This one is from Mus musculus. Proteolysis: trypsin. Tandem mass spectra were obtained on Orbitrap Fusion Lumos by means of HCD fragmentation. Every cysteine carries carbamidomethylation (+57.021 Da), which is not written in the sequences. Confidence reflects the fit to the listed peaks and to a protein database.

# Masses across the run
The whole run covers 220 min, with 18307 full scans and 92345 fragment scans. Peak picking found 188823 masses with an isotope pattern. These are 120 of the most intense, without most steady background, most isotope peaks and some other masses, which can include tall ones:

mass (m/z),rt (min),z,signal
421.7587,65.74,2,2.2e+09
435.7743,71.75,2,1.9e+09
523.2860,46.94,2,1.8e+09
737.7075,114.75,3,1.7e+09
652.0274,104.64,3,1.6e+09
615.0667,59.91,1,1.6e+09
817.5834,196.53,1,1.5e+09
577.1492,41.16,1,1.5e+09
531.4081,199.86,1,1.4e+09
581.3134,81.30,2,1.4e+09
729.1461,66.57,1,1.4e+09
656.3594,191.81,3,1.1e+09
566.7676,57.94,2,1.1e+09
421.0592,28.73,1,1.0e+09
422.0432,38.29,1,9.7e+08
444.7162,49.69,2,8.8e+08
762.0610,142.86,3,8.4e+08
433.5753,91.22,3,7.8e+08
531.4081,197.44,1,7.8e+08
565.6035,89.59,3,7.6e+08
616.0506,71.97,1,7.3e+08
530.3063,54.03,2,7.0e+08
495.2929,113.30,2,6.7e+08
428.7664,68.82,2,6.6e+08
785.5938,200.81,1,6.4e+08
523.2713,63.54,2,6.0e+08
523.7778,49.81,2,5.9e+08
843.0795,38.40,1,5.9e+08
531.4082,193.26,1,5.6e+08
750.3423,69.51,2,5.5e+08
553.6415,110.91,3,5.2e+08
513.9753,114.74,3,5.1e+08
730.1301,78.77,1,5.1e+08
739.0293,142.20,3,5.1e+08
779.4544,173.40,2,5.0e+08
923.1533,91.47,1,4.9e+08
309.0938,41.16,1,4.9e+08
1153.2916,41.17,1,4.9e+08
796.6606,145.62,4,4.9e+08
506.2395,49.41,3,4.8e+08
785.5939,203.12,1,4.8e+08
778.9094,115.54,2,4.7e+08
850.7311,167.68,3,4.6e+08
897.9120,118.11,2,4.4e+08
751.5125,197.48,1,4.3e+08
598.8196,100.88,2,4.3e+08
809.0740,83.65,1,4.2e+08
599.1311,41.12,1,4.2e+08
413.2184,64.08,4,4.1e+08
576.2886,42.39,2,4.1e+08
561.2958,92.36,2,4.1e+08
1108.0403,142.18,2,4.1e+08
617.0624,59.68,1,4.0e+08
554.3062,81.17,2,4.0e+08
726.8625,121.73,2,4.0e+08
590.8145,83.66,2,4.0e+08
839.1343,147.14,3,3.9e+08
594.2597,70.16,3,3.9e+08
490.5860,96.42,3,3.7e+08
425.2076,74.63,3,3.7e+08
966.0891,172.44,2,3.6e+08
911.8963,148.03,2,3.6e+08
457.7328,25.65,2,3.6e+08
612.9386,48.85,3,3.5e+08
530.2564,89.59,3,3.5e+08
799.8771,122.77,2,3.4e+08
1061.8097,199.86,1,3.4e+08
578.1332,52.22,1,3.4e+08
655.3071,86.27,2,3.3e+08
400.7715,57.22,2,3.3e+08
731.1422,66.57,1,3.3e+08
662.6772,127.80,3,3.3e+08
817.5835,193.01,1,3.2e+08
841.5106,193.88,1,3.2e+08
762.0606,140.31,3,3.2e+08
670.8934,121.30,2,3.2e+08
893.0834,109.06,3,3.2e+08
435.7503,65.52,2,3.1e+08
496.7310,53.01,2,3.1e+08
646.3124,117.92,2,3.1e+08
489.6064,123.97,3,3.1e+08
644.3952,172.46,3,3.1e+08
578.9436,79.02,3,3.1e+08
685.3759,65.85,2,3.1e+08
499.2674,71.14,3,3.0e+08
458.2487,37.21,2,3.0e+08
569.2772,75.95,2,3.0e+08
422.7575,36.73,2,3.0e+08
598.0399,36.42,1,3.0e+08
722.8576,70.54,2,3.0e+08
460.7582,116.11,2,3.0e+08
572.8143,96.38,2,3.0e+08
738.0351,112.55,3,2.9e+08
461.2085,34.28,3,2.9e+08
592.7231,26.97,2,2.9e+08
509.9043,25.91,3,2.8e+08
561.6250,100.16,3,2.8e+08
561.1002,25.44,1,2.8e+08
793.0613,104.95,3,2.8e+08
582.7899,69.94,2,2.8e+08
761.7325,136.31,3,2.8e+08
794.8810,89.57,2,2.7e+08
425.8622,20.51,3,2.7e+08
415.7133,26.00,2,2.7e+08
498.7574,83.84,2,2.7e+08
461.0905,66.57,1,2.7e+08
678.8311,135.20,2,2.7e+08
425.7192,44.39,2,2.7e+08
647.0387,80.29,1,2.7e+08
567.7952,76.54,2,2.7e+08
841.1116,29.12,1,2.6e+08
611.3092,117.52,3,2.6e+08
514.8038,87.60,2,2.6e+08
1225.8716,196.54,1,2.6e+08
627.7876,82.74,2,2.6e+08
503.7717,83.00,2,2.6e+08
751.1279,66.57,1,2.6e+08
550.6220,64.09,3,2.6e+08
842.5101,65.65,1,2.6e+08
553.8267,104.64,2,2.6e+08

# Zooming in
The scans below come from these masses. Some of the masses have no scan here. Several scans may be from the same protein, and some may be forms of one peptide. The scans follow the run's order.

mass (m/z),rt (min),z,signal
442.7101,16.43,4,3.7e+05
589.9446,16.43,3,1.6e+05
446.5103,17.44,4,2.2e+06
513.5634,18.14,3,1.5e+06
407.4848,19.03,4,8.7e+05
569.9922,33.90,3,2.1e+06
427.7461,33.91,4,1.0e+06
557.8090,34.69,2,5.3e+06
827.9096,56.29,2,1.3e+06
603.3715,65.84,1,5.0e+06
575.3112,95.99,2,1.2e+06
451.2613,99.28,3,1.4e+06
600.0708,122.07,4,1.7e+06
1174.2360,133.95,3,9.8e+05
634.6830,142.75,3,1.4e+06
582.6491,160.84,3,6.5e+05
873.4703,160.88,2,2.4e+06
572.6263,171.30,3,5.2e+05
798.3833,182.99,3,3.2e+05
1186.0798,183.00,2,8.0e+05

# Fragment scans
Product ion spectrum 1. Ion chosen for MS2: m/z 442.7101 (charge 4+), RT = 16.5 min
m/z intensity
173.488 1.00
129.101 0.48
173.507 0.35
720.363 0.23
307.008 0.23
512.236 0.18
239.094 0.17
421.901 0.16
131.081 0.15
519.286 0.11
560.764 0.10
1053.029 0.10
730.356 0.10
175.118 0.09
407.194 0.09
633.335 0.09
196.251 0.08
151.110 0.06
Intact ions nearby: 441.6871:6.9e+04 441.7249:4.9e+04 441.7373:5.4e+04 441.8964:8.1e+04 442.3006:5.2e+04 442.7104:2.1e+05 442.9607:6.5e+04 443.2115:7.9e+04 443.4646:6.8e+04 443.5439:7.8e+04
Peak assignments: 175.118: y_1 | 512.236: y_9++ | 519.286: y_4 | 560.764: y_10++ | 633.335: y_5 | 720.363: y_6
Hits:
1. TKEMASPSSESNESKR (confidence 0.90)
Protein: SEC23-interacting protein (Sec23ip, Q6NZC7)

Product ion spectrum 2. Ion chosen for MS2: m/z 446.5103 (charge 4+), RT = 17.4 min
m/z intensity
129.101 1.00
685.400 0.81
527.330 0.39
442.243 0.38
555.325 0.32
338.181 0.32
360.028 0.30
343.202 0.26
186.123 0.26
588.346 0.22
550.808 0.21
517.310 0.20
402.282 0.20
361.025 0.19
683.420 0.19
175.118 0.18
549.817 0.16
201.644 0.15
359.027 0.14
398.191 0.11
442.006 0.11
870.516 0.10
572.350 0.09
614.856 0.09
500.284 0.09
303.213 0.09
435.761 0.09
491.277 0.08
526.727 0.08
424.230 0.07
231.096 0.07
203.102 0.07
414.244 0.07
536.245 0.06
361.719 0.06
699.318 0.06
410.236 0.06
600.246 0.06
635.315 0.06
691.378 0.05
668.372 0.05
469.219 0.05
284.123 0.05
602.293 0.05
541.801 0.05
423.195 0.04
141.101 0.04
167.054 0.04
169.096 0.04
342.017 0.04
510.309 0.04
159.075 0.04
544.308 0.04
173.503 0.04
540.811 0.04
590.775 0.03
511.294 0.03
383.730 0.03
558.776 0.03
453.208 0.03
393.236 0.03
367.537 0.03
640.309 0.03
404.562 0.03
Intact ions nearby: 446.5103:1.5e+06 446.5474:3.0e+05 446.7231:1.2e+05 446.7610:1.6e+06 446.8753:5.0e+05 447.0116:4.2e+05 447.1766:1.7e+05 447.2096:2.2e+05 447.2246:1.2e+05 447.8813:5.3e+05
Peak assignments: 141.101: internal-PA-CO | 169.096: internal-PA | 175.118: y_1 | 186.123: internal-GK | 201.644: y_3++ | 203.102: internal-TE-CO | 231.096: internal-TE | 284.123: internal-PAD | 303.213: y_2 | 338.181: b_3-NH3 | 343.202: y_6++ | 367.537: y_10+++ | 383.730: b_7-H2O++ | 402.282: y_3 | 410.236: y_11+++ | 414.244: a_4 | 424.230: b_4-H2O | 435.761: y_8++ | 442.006: parent-H2O++++ | 442.243: b_4 | 491.277: y_9-H2O++ | 500.284: y_9++ | 517.310: y_4 | 527.330: a_5 | 540.811: b_10-H2O++ | 541.801: y_10-H2O++ | 549.817: b_10++ | 550.808: y_10++ | 555.325: b_5 | 588.346: y_5 | 614.856: y_11++ | 668.372: y_6-NH3 | 683.420: b_6 | 685.400: y_6 | 691.378: b_13++ | 870.516: y_8
Hits:
1. RPTSIKTEGKPADVKR (confidence 0.99)
Protein: Microtubule-associated protein 4 (Map4, P27546)

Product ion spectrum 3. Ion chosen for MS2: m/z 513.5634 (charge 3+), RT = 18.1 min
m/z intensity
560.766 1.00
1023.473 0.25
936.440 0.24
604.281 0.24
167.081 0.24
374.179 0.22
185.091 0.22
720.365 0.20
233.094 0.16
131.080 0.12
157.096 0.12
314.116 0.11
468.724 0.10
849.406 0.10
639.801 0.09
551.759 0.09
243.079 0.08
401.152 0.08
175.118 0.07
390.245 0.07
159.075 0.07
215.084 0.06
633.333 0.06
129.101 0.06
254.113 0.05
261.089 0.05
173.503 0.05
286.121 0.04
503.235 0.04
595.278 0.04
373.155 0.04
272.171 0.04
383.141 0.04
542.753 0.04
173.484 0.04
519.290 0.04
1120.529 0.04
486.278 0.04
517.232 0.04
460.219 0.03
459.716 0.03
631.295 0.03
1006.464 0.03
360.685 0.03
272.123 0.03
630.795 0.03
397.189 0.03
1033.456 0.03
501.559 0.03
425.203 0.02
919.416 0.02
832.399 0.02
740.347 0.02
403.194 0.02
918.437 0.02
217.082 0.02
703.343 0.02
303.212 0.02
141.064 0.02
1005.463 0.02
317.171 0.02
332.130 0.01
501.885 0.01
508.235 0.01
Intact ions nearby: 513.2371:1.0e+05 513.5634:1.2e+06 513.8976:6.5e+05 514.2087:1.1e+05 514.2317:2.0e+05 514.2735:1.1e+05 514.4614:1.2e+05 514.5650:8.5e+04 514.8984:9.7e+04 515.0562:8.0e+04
Against scan 1, this peptide measures about 229.14 Da lighter. The peaks in common include scan 1's y_1, y_4, y_5, y_6 and y_10++.
Peak assignments: 131.080: internal-AS-CO | 141.064: internal-AS-H2O | 157.096: internal-SP-CO | 159.075: internal-AS | 167.081: internal-SP-H2O | 175.118: y_1 | 185.091: internal-SP | 217.082: internal-SE | 233.094: a_2 | 243.079: b_2-H2O | 254.113: internal-SPS-H2O | 261.089: b_2 | 272.123: internal-SPS | 303.212: y_2 | 314.116: b_3-H2O | 317.171: y_5++ | 332.130: b_3 | 360.685: y_6++ | 390.245: y_3 | 401.152: b_4-H2O | 403.194: y_11+++ | 425.203: y_7++ | 459.716: y_8-H2O++ | 460.219: y_8-H2O++ 13C | 468.724: y_8++ | 503.235: y_9-H2O++ | 519.290: y_4 | 551.759: y_10-H2O++ | 560.766: y_10++ | 595.278: y_11-H2O++ | 604.281: y_11++ | 630.795: y_12-H2O++ | 631.295: y_12-NH3++ | 633.333: y_5 | 639.801: y_12++ | 703.343: y_6-NH3 | 720.365: y_6 | 849.406: y_7 | 918.437: y_8-H2O | 919.416: y_8-NH3 | 936.440: y_8 | 1005.463: y_9-H2O | 1023.473: y_9 | 1120.529: y_10
Hits:
1. EMASPSSESNESKR (confidence 0.99)
Protein: SEC23-interacting protein (Sec23ip, Q6NZC7)

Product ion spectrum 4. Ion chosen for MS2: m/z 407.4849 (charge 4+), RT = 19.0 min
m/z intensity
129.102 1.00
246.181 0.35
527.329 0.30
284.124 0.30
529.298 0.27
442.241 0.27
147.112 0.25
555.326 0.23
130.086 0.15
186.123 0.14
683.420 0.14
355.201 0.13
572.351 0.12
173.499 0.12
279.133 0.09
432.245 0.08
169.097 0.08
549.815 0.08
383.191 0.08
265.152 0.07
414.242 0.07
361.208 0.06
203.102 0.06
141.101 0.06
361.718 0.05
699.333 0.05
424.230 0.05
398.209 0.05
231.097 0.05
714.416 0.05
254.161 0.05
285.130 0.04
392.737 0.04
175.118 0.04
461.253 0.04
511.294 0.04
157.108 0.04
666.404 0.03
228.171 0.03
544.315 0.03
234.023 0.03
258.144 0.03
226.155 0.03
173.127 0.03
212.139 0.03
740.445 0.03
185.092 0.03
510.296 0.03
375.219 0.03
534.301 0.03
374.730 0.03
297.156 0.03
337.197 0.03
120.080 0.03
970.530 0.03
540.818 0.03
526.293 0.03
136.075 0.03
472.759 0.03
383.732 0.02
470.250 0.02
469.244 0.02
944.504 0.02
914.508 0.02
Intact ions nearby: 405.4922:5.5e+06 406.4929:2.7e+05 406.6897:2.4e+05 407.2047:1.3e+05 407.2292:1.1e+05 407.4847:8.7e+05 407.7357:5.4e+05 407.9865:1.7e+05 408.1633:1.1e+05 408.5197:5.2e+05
Relative to scan 2, this peptide measures about 156.10 Da lighter. Shared peaks include scan 2's b_4, b_5, b_6 and b_10++. Shifted by that mass: that scan's y_2 to 147.112 (y_1 here), y_3 to 246.181 (y_2 here), y_4 to 361.208 (y_3 here), y_5 to 432.245 (y_4 here), y_6 to 529.298 (y_5 here).
Peak assignments: 129.102: y_1-H2O | 130.086: y_1-NH3 | 141.101: internal-PA-CO | 147.112: y_1 | 169.097: internal-PA | 186.123: internal-GK | 203.102: internal-TE-CO | 226.155: internal-KP | 228.171: y_2-H2O | 231.097: internal-TE | 246.181: y_2 | 254.161: b_2 | 265.152: y_5++ | 284.124: internal-PAD | 337.197: b_3-H2O | 361.208: y_3 | 383.191: internal-PADV | 383.732: b_7-H2O++ | 392.737: b_7++ | 424.230: b_4-H2O | 432.245: y_4 | 442.241: b_4 | 461.253: b_13+++ | 472.759: y_9++ | 527.329: a_5 | 529.298: y_5 | 549.815: b_10++ | 555.326: b_5 | 683.420: b_6 | 714.416: y_7 | 944.504: y_9 | 970.530: b_9
Hits:
1. RPTSIKTEGKPADVK (confidence 0.99)
Protein: Microtubule-associated protein 4 (Map4, P27546)

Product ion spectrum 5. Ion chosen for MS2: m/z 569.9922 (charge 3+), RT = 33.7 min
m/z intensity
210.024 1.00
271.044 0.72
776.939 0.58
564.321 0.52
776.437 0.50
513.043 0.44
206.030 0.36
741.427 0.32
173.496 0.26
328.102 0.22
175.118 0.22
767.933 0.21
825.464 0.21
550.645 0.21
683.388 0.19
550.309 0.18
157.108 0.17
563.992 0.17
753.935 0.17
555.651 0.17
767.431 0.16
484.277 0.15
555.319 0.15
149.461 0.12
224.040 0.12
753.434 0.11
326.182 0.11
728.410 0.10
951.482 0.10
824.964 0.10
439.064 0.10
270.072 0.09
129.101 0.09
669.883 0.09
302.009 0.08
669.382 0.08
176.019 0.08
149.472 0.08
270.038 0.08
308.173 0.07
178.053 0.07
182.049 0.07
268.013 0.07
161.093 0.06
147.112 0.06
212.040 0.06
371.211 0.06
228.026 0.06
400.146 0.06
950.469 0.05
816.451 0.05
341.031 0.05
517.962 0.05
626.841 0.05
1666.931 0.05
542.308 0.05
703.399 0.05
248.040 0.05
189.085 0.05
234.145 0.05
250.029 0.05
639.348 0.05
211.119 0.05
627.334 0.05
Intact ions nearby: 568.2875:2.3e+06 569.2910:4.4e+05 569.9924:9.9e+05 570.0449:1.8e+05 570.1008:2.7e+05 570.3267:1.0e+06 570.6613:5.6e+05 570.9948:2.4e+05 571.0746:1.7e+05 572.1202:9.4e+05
Peak assignments: 157.108: y_1-H2O | 175.118: y_1 | 308.173: b_3-NH3 | 326.182: y_3-NH3 | 371.211: y_7++ | 484.277: b_10++ | 517.962: y_16+++ | 550.309: b_6-H2O | 563.992: parent-H2O+++ | 564.321: parent-NH3+++ | 626.841: b_13++ | 627.334: y_6-NH3 | 639.348: b_7 | 683.388: b_14++ | 741.427: y_7 | 767.431: b_16++ | 767.933: y_16-NH3++ | 776.437: y_16++ | 776.939: y_16++ 13C
Hits:
1. RPAAATATARPSTLPAR (confidence 0.90)
Protein: Microtubule-associated protein 4 (Map4, P27546)

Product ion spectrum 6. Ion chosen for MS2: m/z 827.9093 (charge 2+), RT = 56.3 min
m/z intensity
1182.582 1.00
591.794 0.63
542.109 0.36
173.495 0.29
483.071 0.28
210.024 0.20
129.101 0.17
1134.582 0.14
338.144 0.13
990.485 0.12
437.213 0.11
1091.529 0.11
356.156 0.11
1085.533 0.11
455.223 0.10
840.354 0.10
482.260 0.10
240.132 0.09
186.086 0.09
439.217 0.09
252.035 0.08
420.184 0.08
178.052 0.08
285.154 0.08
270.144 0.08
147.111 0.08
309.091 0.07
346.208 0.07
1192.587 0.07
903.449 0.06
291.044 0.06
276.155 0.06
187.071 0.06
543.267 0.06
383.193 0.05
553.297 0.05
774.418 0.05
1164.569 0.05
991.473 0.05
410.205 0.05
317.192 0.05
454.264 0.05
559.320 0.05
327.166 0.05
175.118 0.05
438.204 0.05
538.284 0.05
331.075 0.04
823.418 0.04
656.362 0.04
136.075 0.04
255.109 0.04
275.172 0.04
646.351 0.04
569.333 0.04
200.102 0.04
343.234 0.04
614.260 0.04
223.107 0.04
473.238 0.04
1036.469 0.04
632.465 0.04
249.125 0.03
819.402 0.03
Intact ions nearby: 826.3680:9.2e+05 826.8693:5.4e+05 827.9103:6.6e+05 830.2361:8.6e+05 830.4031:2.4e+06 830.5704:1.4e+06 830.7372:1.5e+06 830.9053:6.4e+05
Peak assignments: 129.101: y_1-H2O | 147.111: y_1 | 186.086: b_2 | 255.109: b_3-H2O | 343.234: y_3 | 356.156: b_4-H2O | 454.264: y_4-H2O | 455.223: b_5-H2O | 473.238: b_5 | 543.267: y_10++ | 569.333: y_5 | 591.794: y_11++ | 614.260: internal-PPCTAS | 656.362: y_6 | 819.402: parent-NH3++ | 1085.533: y_10 | 1164.569: y_11-H2O | 1182.582: y_11
Hits:
1. GQSTVPPCTASPEPVK (confidence 0.90)
Protein: Microtubule-associated protein 4 (Map4, P27546)

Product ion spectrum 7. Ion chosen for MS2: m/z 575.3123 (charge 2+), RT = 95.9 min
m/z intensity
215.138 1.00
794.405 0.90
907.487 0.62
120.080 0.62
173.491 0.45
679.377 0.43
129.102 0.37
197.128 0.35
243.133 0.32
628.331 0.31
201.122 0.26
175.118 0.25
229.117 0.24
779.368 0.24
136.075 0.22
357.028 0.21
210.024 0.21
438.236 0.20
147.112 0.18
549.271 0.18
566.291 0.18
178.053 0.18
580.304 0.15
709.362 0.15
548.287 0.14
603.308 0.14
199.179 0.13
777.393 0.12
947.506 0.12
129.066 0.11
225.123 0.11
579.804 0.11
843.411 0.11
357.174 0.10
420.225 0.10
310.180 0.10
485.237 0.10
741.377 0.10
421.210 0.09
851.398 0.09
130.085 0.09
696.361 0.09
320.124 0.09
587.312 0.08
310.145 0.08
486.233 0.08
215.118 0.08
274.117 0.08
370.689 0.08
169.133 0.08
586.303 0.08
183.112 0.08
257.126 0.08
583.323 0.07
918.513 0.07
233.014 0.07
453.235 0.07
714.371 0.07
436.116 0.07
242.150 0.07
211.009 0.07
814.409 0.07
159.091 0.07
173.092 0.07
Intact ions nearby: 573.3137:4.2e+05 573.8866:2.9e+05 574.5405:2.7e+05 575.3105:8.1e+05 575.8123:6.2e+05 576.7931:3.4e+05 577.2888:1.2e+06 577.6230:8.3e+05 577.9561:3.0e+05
Peak assignments: 129.102: y_1-H2O | 130.085: y_1-NH3 | 136.075: imm Y | 147.112: y_1 | 201.122: internal-ID-CO | 215.138: a_2 | 225.123: b_2-H2O | 229.117: internal-ID | 242.150: internal-LQ | 243.133: b_2 | 257.126: internal-QQ | 310.180: y_2 | 357.174: internal-DLQ | 420.225: y_3-H2O | 421.210: y_3-NH3 | 438.236: y_3 | 453.235: b_4-H2O | 485.237: internal-DLQQ | 549.271: y_4-NH3 | 566.291: y_4 | 679.377: y_5 | 794.405: y_6 | 907.487: y_7
Hits:
1. EIIDLQQYK (confidence 0.99)
Protein: Guanine nucleotide exchange factor VAV3 (Vav3, Q9R0C8)

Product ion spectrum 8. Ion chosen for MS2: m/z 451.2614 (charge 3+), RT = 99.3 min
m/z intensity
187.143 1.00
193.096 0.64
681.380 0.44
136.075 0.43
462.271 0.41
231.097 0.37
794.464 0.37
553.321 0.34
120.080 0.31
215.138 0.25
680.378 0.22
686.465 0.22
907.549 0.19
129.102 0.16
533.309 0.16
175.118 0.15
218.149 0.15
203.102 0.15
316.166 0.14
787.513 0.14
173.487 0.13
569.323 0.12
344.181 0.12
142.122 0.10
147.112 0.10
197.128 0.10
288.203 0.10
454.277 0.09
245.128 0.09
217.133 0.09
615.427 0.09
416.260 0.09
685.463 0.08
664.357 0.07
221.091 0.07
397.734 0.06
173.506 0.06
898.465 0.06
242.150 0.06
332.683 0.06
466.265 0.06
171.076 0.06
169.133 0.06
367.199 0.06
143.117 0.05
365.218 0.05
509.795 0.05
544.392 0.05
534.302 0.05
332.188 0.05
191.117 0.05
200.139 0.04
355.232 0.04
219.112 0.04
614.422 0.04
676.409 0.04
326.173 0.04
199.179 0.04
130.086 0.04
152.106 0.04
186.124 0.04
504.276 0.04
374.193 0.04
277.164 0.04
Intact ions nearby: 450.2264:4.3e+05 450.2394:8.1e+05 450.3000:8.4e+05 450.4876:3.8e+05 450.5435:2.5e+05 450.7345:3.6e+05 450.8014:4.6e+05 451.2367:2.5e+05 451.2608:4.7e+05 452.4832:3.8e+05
Peak assignments: 175.118: y_1 | 187.143: a_2 | 197.128: b_2-H2O | 215.138: b_2 | 277.164: y_4++ | 288.203: y_2 | 326.173: internal-LTE-H2O | 332.683: y_5-NH3++ | 344.181: internal-LTE | 355.232: internal-ILQ | 397.734: y_6++ | 416.260: y_3 | 454.277: y_7++ | 509.795: y_8-H2O++ | 553.321: y_4 | 569.323: y_9++ | 664.357: y_5-NH3 | 681.380: y_5 | 794.464: y_6 | 907.549: y_7
Hits:
1. TLTEILQHQIR (confidence 0.98)
Protein: Arylamine N-acetyltransferase 2 (Nat2, P50295) (or a close relative)

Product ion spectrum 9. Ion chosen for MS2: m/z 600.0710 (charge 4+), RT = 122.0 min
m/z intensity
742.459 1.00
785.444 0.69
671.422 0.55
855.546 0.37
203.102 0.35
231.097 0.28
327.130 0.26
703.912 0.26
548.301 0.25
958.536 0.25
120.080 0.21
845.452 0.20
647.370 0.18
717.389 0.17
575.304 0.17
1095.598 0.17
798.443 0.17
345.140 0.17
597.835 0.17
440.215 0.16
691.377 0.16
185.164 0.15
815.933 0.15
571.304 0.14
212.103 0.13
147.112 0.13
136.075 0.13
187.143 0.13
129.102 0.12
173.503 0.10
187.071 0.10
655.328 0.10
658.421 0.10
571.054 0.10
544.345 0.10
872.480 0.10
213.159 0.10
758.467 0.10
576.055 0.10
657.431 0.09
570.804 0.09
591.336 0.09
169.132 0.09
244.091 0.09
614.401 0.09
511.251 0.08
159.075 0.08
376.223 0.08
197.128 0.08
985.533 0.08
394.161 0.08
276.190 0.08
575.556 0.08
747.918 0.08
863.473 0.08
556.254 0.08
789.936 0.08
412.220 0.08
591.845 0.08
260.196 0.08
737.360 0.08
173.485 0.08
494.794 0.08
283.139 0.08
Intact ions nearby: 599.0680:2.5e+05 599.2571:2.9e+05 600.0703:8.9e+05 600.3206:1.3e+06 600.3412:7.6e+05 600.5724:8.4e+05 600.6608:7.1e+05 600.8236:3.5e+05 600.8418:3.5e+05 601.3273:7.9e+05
Peak assignments: 120.080: imm F | 129.102: y_1-H2O | 147.112: y_1 | 169.132: a_2 | 187.143: y_3++ | 197.128: b_2 | 260.196: y_2 | 544.345: y_5 | 575.304: y_20++++ | 575.556: y_20++++ 13C | 655.328: b_6 | 657.431: y_6 | 691.377: y_12++ | 747.918: y_13++ | 758.467: y_7 | 789.936: y_14-NH3++ | 798.443: y_14++ | 863.473: y_15-NH3++
Hits:
1. VPNACLFTINKEDHTLGNIIK (confidence 0.99)
Protein: DNA-directed RNA polymerase II subunit RPB11 (Polr2j, O08740)
Probably mixed in: TEYLVVHLQGSLVEGR (3+), giving 231.097: b_2 | 394.161: b_3 | 717.389: y_7 | 845.452: y_8 | 958.536: y_9

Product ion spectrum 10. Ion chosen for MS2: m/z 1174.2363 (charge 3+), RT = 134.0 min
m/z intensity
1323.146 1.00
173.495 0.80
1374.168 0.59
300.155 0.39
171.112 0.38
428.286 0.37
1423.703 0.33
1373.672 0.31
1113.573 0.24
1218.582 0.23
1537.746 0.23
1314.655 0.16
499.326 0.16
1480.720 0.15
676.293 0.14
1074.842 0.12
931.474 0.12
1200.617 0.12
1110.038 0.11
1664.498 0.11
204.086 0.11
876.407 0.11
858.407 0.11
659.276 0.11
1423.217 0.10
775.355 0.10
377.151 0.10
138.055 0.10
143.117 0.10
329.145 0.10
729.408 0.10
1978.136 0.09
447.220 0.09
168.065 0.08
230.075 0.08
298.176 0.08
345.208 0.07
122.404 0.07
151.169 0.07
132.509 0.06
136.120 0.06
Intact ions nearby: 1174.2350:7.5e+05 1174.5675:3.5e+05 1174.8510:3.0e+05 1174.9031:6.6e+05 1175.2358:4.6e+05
Peak assignments: 143.117: a_2 | 171.112: b_2 | 230.075: internal-NN[+0.9840] | 298.176: internal-VTP | 300.155: b_3 | 329.145: internal-NN[+0.9840]V | 428.286: y_4 | 447.220: b_4 | 499.326: y_5 | 659.276: b_6-NH3 | 676.293: b_6 | 729.408: y_7 | 775.355: b_7 | 858.407: b_8-H2O | 876.407: b_8 | 931.474: y_18++ | 1110.038: y_21++ | 1113.573: y_11 | 1200.617: y_12 | 1314.655: y_25-NH3++ | 1323.146: y_25++ | 1373.672: y_26++ | 1374.168: y_26++ 13C | 1423.217: y_27++ | 1480.720: y_28++ | 1537.746: y_29++
Hits:
1. VAEFNN[+0.9840]VTPLSEEEVTSVKDMSPSAETEAPLAK (confidence 0.85)
2. VAEFN[+0.9840]NVTPLSEEEVTSVKDMSPSAETEAPLAK (confidence 0.05)
Protein: Microtubule-associated protein 4 (Map4, P27546)

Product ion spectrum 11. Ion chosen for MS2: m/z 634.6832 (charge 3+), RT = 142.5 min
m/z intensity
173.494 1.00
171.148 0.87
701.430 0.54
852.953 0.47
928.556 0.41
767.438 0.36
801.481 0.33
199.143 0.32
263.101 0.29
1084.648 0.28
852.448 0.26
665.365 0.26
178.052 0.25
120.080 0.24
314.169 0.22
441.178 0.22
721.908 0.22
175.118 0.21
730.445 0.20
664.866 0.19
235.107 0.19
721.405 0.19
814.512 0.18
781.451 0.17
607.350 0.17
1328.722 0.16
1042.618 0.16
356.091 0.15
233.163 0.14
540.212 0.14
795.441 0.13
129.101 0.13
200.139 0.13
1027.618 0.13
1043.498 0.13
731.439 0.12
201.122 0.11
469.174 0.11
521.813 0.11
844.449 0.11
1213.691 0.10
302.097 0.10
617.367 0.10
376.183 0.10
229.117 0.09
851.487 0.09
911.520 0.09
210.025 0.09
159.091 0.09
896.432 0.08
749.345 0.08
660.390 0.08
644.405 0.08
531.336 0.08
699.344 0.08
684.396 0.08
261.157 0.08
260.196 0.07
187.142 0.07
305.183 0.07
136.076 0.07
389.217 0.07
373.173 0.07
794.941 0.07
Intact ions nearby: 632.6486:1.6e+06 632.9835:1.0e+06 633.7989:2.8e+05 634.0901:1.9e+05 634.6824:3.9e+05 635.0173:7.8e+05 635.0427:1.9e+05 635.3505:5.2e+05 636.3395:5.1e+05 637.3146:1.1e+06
Peak assignments: 120.080: imm F | 171.148: a_2 | 175.118: y_1 | 199.143: b_2 | 302.097: internal-DEG | 314.169: b_3 | 607.350: y_11++ | 644.405: y_5 | 664.866: y_12++ | 665.365: y_12++ 13C | 684.396: y_6-NH3 | 701.430: y_6 | 721.405: y_13++ | 721.908: y_13++ 13C | 794.941: y_14++ | 814.512: y_7 | 852.448: y_15++ | 852.953: y_15++ 13C | 911.520: y_8-NH3 | 928.556: y_8 | 1027.618: y_9 | 1084.648: y_10 | 1213.691: y_11 | 1328.722: y_12
Hits:
1. VVDFIDEGVNIGLEVKR (confidence 0.99)
Protein: Serine hydroxymethyltransferase, mitochondrial (Shmt2, Q9CZN7)

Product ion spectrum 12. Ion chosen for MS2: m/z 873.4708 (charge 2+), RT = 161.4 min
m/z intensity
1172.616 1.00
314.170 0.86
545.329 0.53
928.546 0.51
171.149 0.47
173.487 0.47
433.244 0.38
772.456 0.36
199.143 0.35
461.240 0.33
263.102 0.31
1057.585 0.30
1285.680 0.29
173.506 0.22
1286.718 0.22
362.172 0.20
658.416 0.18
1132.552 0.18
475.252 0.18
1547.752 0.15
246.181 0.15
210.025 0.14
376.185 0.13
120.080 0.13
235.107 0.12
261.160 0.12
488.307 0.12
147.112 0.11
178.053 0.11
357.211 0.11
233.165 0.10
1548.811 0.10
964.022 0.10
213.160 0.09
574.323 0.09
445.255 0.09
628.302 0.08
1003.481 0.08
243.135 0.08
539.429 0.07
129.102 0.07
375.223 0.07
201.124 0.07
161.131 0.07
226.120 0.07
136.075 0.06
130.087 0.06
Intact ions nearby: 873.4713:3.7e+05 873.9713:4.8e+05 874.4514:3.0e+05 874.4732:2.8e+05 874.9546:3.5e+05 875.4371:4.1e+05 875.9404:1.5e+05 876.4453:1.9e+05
Relative to scan 11, this peptide measures about 156.10 Da lighter. Shared peaks include that scan's b_2 and b_3. Moved by the same mass: scan 11's y_5 to 488.307 (y_4 here), y_6 to 545.329 (y_5 here), y_7 to 658.416 (y_6 here), y_8 to 772.456 (y_7 here), y_10 to 928.546 (y_9 here).
Peak assignments: 120.080: imm F | 129.102: y_1-H2O | 130.087: y_1-NH3 | 147.112: y_1 | 171.149: a_2 | 199.143: b_2 | 233.165: internal-FI-CO | 235.107: internal-DF-CO | 243.135: internal-LE | 246.181: y_2 | 261.160: internal-FI | 263.102: internal-DF | 314.170: b_3 | 357.211: y_3-H2O | 362.172: internal-VDF | 375.223: y_3 | 376.185: internal-DFI | 433.244: a_4 | 461.240: b_4 | 475.252: internal-VDFI | 488.307: y_4 | 545.329: y_5 | 574.323: b_5 | 658.416: y_6 | 772.456: y_7 | 928.546: y_9 | 1057.585: y_10 | 1172.616: y_11
Hits:
1. VVDFIDEGVNIGLEVK (confidence 0.99)
Protein: Serine hydroxymethyltransferase, mitochondrial (Shmt2, Q9CZN7)

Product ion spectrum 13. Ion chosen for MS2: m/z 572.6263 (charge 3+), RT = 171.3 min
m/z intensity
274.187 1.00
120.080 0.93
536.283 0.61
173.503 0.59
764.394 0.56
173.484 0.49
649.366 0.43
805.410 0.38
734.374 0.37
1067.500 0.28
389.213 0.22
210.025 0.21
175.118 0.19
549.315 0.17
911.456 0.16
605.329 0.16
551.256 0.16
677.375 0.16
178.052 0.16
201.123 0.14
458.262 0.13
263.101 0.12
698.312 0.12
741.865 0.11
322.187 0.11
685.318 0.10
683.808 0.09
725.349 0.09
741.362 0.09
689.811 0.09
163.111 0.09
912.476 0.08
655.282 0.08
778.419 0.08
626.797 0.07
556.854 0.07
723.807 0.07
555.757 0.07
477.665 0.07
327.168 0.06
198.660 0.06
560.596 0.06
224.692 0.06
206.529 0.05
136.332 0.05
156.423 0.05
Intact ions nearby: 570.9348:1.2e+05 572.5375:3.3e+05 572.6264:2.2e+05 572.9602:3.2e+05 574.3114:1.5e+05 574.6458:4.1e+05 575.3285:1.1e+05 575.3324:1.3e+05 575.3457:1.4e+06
Peak assignments: 120.080: imm F | 175.118: y_1 | 263.101: internal-FD | 274.187: y_2 | 327.168: b_3-H2O | 389.213: y_3 | 458.262: b_4 | 536.283: y_4 | 605.329: b_5 | 649.366: y_5 | 734.374: b_6 | 741.865: y_12-H2O++ | 764.394: y_6 | 805.410: b_7 | 911.456: y_7 | 1067.500: b_9
Hits:
1. KSELFEAFDLFDVR (confidence 0.99)
Protein: Guanine nucleotide exchange factor VAV3 (Vav3, Q9R0C8)

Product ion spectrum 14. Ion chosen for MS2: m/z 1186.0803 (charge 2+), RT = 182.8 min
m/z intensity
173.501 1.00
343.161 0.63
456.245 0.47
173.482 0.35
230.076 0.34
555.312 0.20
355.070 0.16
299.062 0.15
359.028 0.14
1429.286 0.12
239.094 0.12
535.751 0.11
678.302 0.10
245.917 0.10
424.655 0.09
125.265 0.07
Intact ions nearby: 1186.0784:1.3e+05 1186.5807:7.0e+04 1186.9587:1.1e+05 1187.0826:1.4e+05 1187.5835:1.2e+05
Peak assignments: 230.076: b_2 | 343.161: b_3 | 456.245: b_4 | 555.312: b_5
Hits:
1. DNLIVPILEEEVQNSVSGESEA (confidence 0.60)
Protein: MOB-like protein phocein (Mob4, Q6PEB6), if the peptide is right

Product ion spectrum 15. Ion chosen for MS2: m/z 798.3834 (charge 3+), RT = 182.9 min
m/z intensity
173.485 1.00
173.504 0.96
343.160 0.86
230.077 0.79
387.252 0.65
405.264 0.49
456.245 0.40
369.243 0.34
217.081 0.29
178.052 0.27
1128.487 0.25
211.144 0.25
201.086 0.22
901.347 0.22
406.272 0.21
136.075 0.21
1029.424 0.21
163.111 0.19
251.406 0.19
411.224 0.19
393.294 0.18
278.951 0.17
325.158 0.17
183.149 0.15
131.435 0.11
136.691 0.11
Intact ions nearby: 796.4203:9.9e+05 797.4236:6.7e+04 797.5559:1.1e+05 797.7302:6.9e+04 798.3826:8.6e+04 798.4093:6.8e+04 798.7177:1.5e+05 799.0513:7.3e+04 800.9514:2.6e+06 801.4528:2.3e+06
Peak assignments: 201.086: y_2-H2O | 230.077: b_2 | 343.160: b_3 | 456.245: b_4 | 901.347: y_9 | 1128.487: y_11
Hits:
1. DNLIVPILEEEVQNSVSGESEA plus a sodium ion in place of a proton (+21.982 Da), site not determined (confidence 0.40)
Protein: MOB-like protein phocein (Mob4, Q6PEB6), if the peptide is right

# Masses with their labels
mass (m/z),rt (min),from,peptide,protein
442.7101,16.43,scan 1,TKEMASPSSESNESKR,Sec23ip
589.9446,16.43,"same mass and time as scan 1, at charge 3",TKEMASPSSESNESKR,Sec23ip
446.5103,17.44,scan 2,RPTSIKTEGKPADVKR,Map4
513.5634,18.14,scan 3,EMASPSSESNESKR,Sec23ip
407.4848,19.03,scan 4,RPTSIKTEGKPADVK,Map4
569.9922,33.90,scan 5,RPAAATATARPSTLPAR,Map4
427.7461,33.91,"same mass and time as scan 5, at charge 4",RPAAATATARPSTLPAR,Map4
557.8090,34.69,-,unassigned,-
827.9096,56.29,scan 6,GQSTVPPCTASPEPVK,Map4
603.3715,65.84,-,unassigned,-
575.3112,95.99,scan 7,EIIDLQQYK,Vav3
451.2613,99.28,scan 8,TLTEILQHQIR,Nat2 (or a close relative)
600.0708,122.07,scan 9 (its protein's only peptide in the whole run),VPNACLFTINKEDHTLGNIIK,Polr2j (rests on one peptide)
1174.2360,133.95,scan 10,VAEFNN[+0.9840]VTPLSEEEVTSVKDMSPSAETEAPLAK (site uncertain),Map4
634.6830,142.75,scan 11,VVDFIDEGVNIGLEVKR,Shmt2
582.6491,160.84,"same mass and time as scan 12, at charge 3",VVDFIDEGVNIGLEVK,Shmt2
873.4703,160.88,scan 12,VVDFIDEGVNIGLEVK,Shmt2
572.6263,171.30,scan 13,KSELFEAFDLFDVR,Vav3
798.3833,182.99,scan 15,"DNLIVPILEEEVQNSVSGESEA plus a sodium ion in place of a proton (+21.982 Da), site not determined (only a guess)","Mob4, if the peptide is right"
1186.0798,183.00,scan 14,DNLIVPILEEEVQNSVSGESEA (uncertain),"Mob4, if the peptide is right"

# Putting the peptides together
- Scans 1 and 3: 2 peptides of SEC23-interacting protein (Sec23ip, Q6NZC7). These scans cover residues 730-745 of its 998 residues.
- Scans 2, 4, 5, 6 and 10: 5 peptides of Microtubule-associated protein 4 (Map4, P27546). These scans cover residues 496-528, 588-603, 726-742 and 806-821 of its 1125 residues.
- Scans 7 and 13: 2 peptides of Guanine nucleotide exchange factor VAV3 (Vav3, Q9R0C8). These scans cover residues 90-103 and 443-451 of its 847 residues.
- Scans 11 and 12: 2 peptides of Serine hydroxymethyltransferase, mitochondrial (Shmt2, Q9CZN7). These scans cover residues 444-460 of its 504 residues.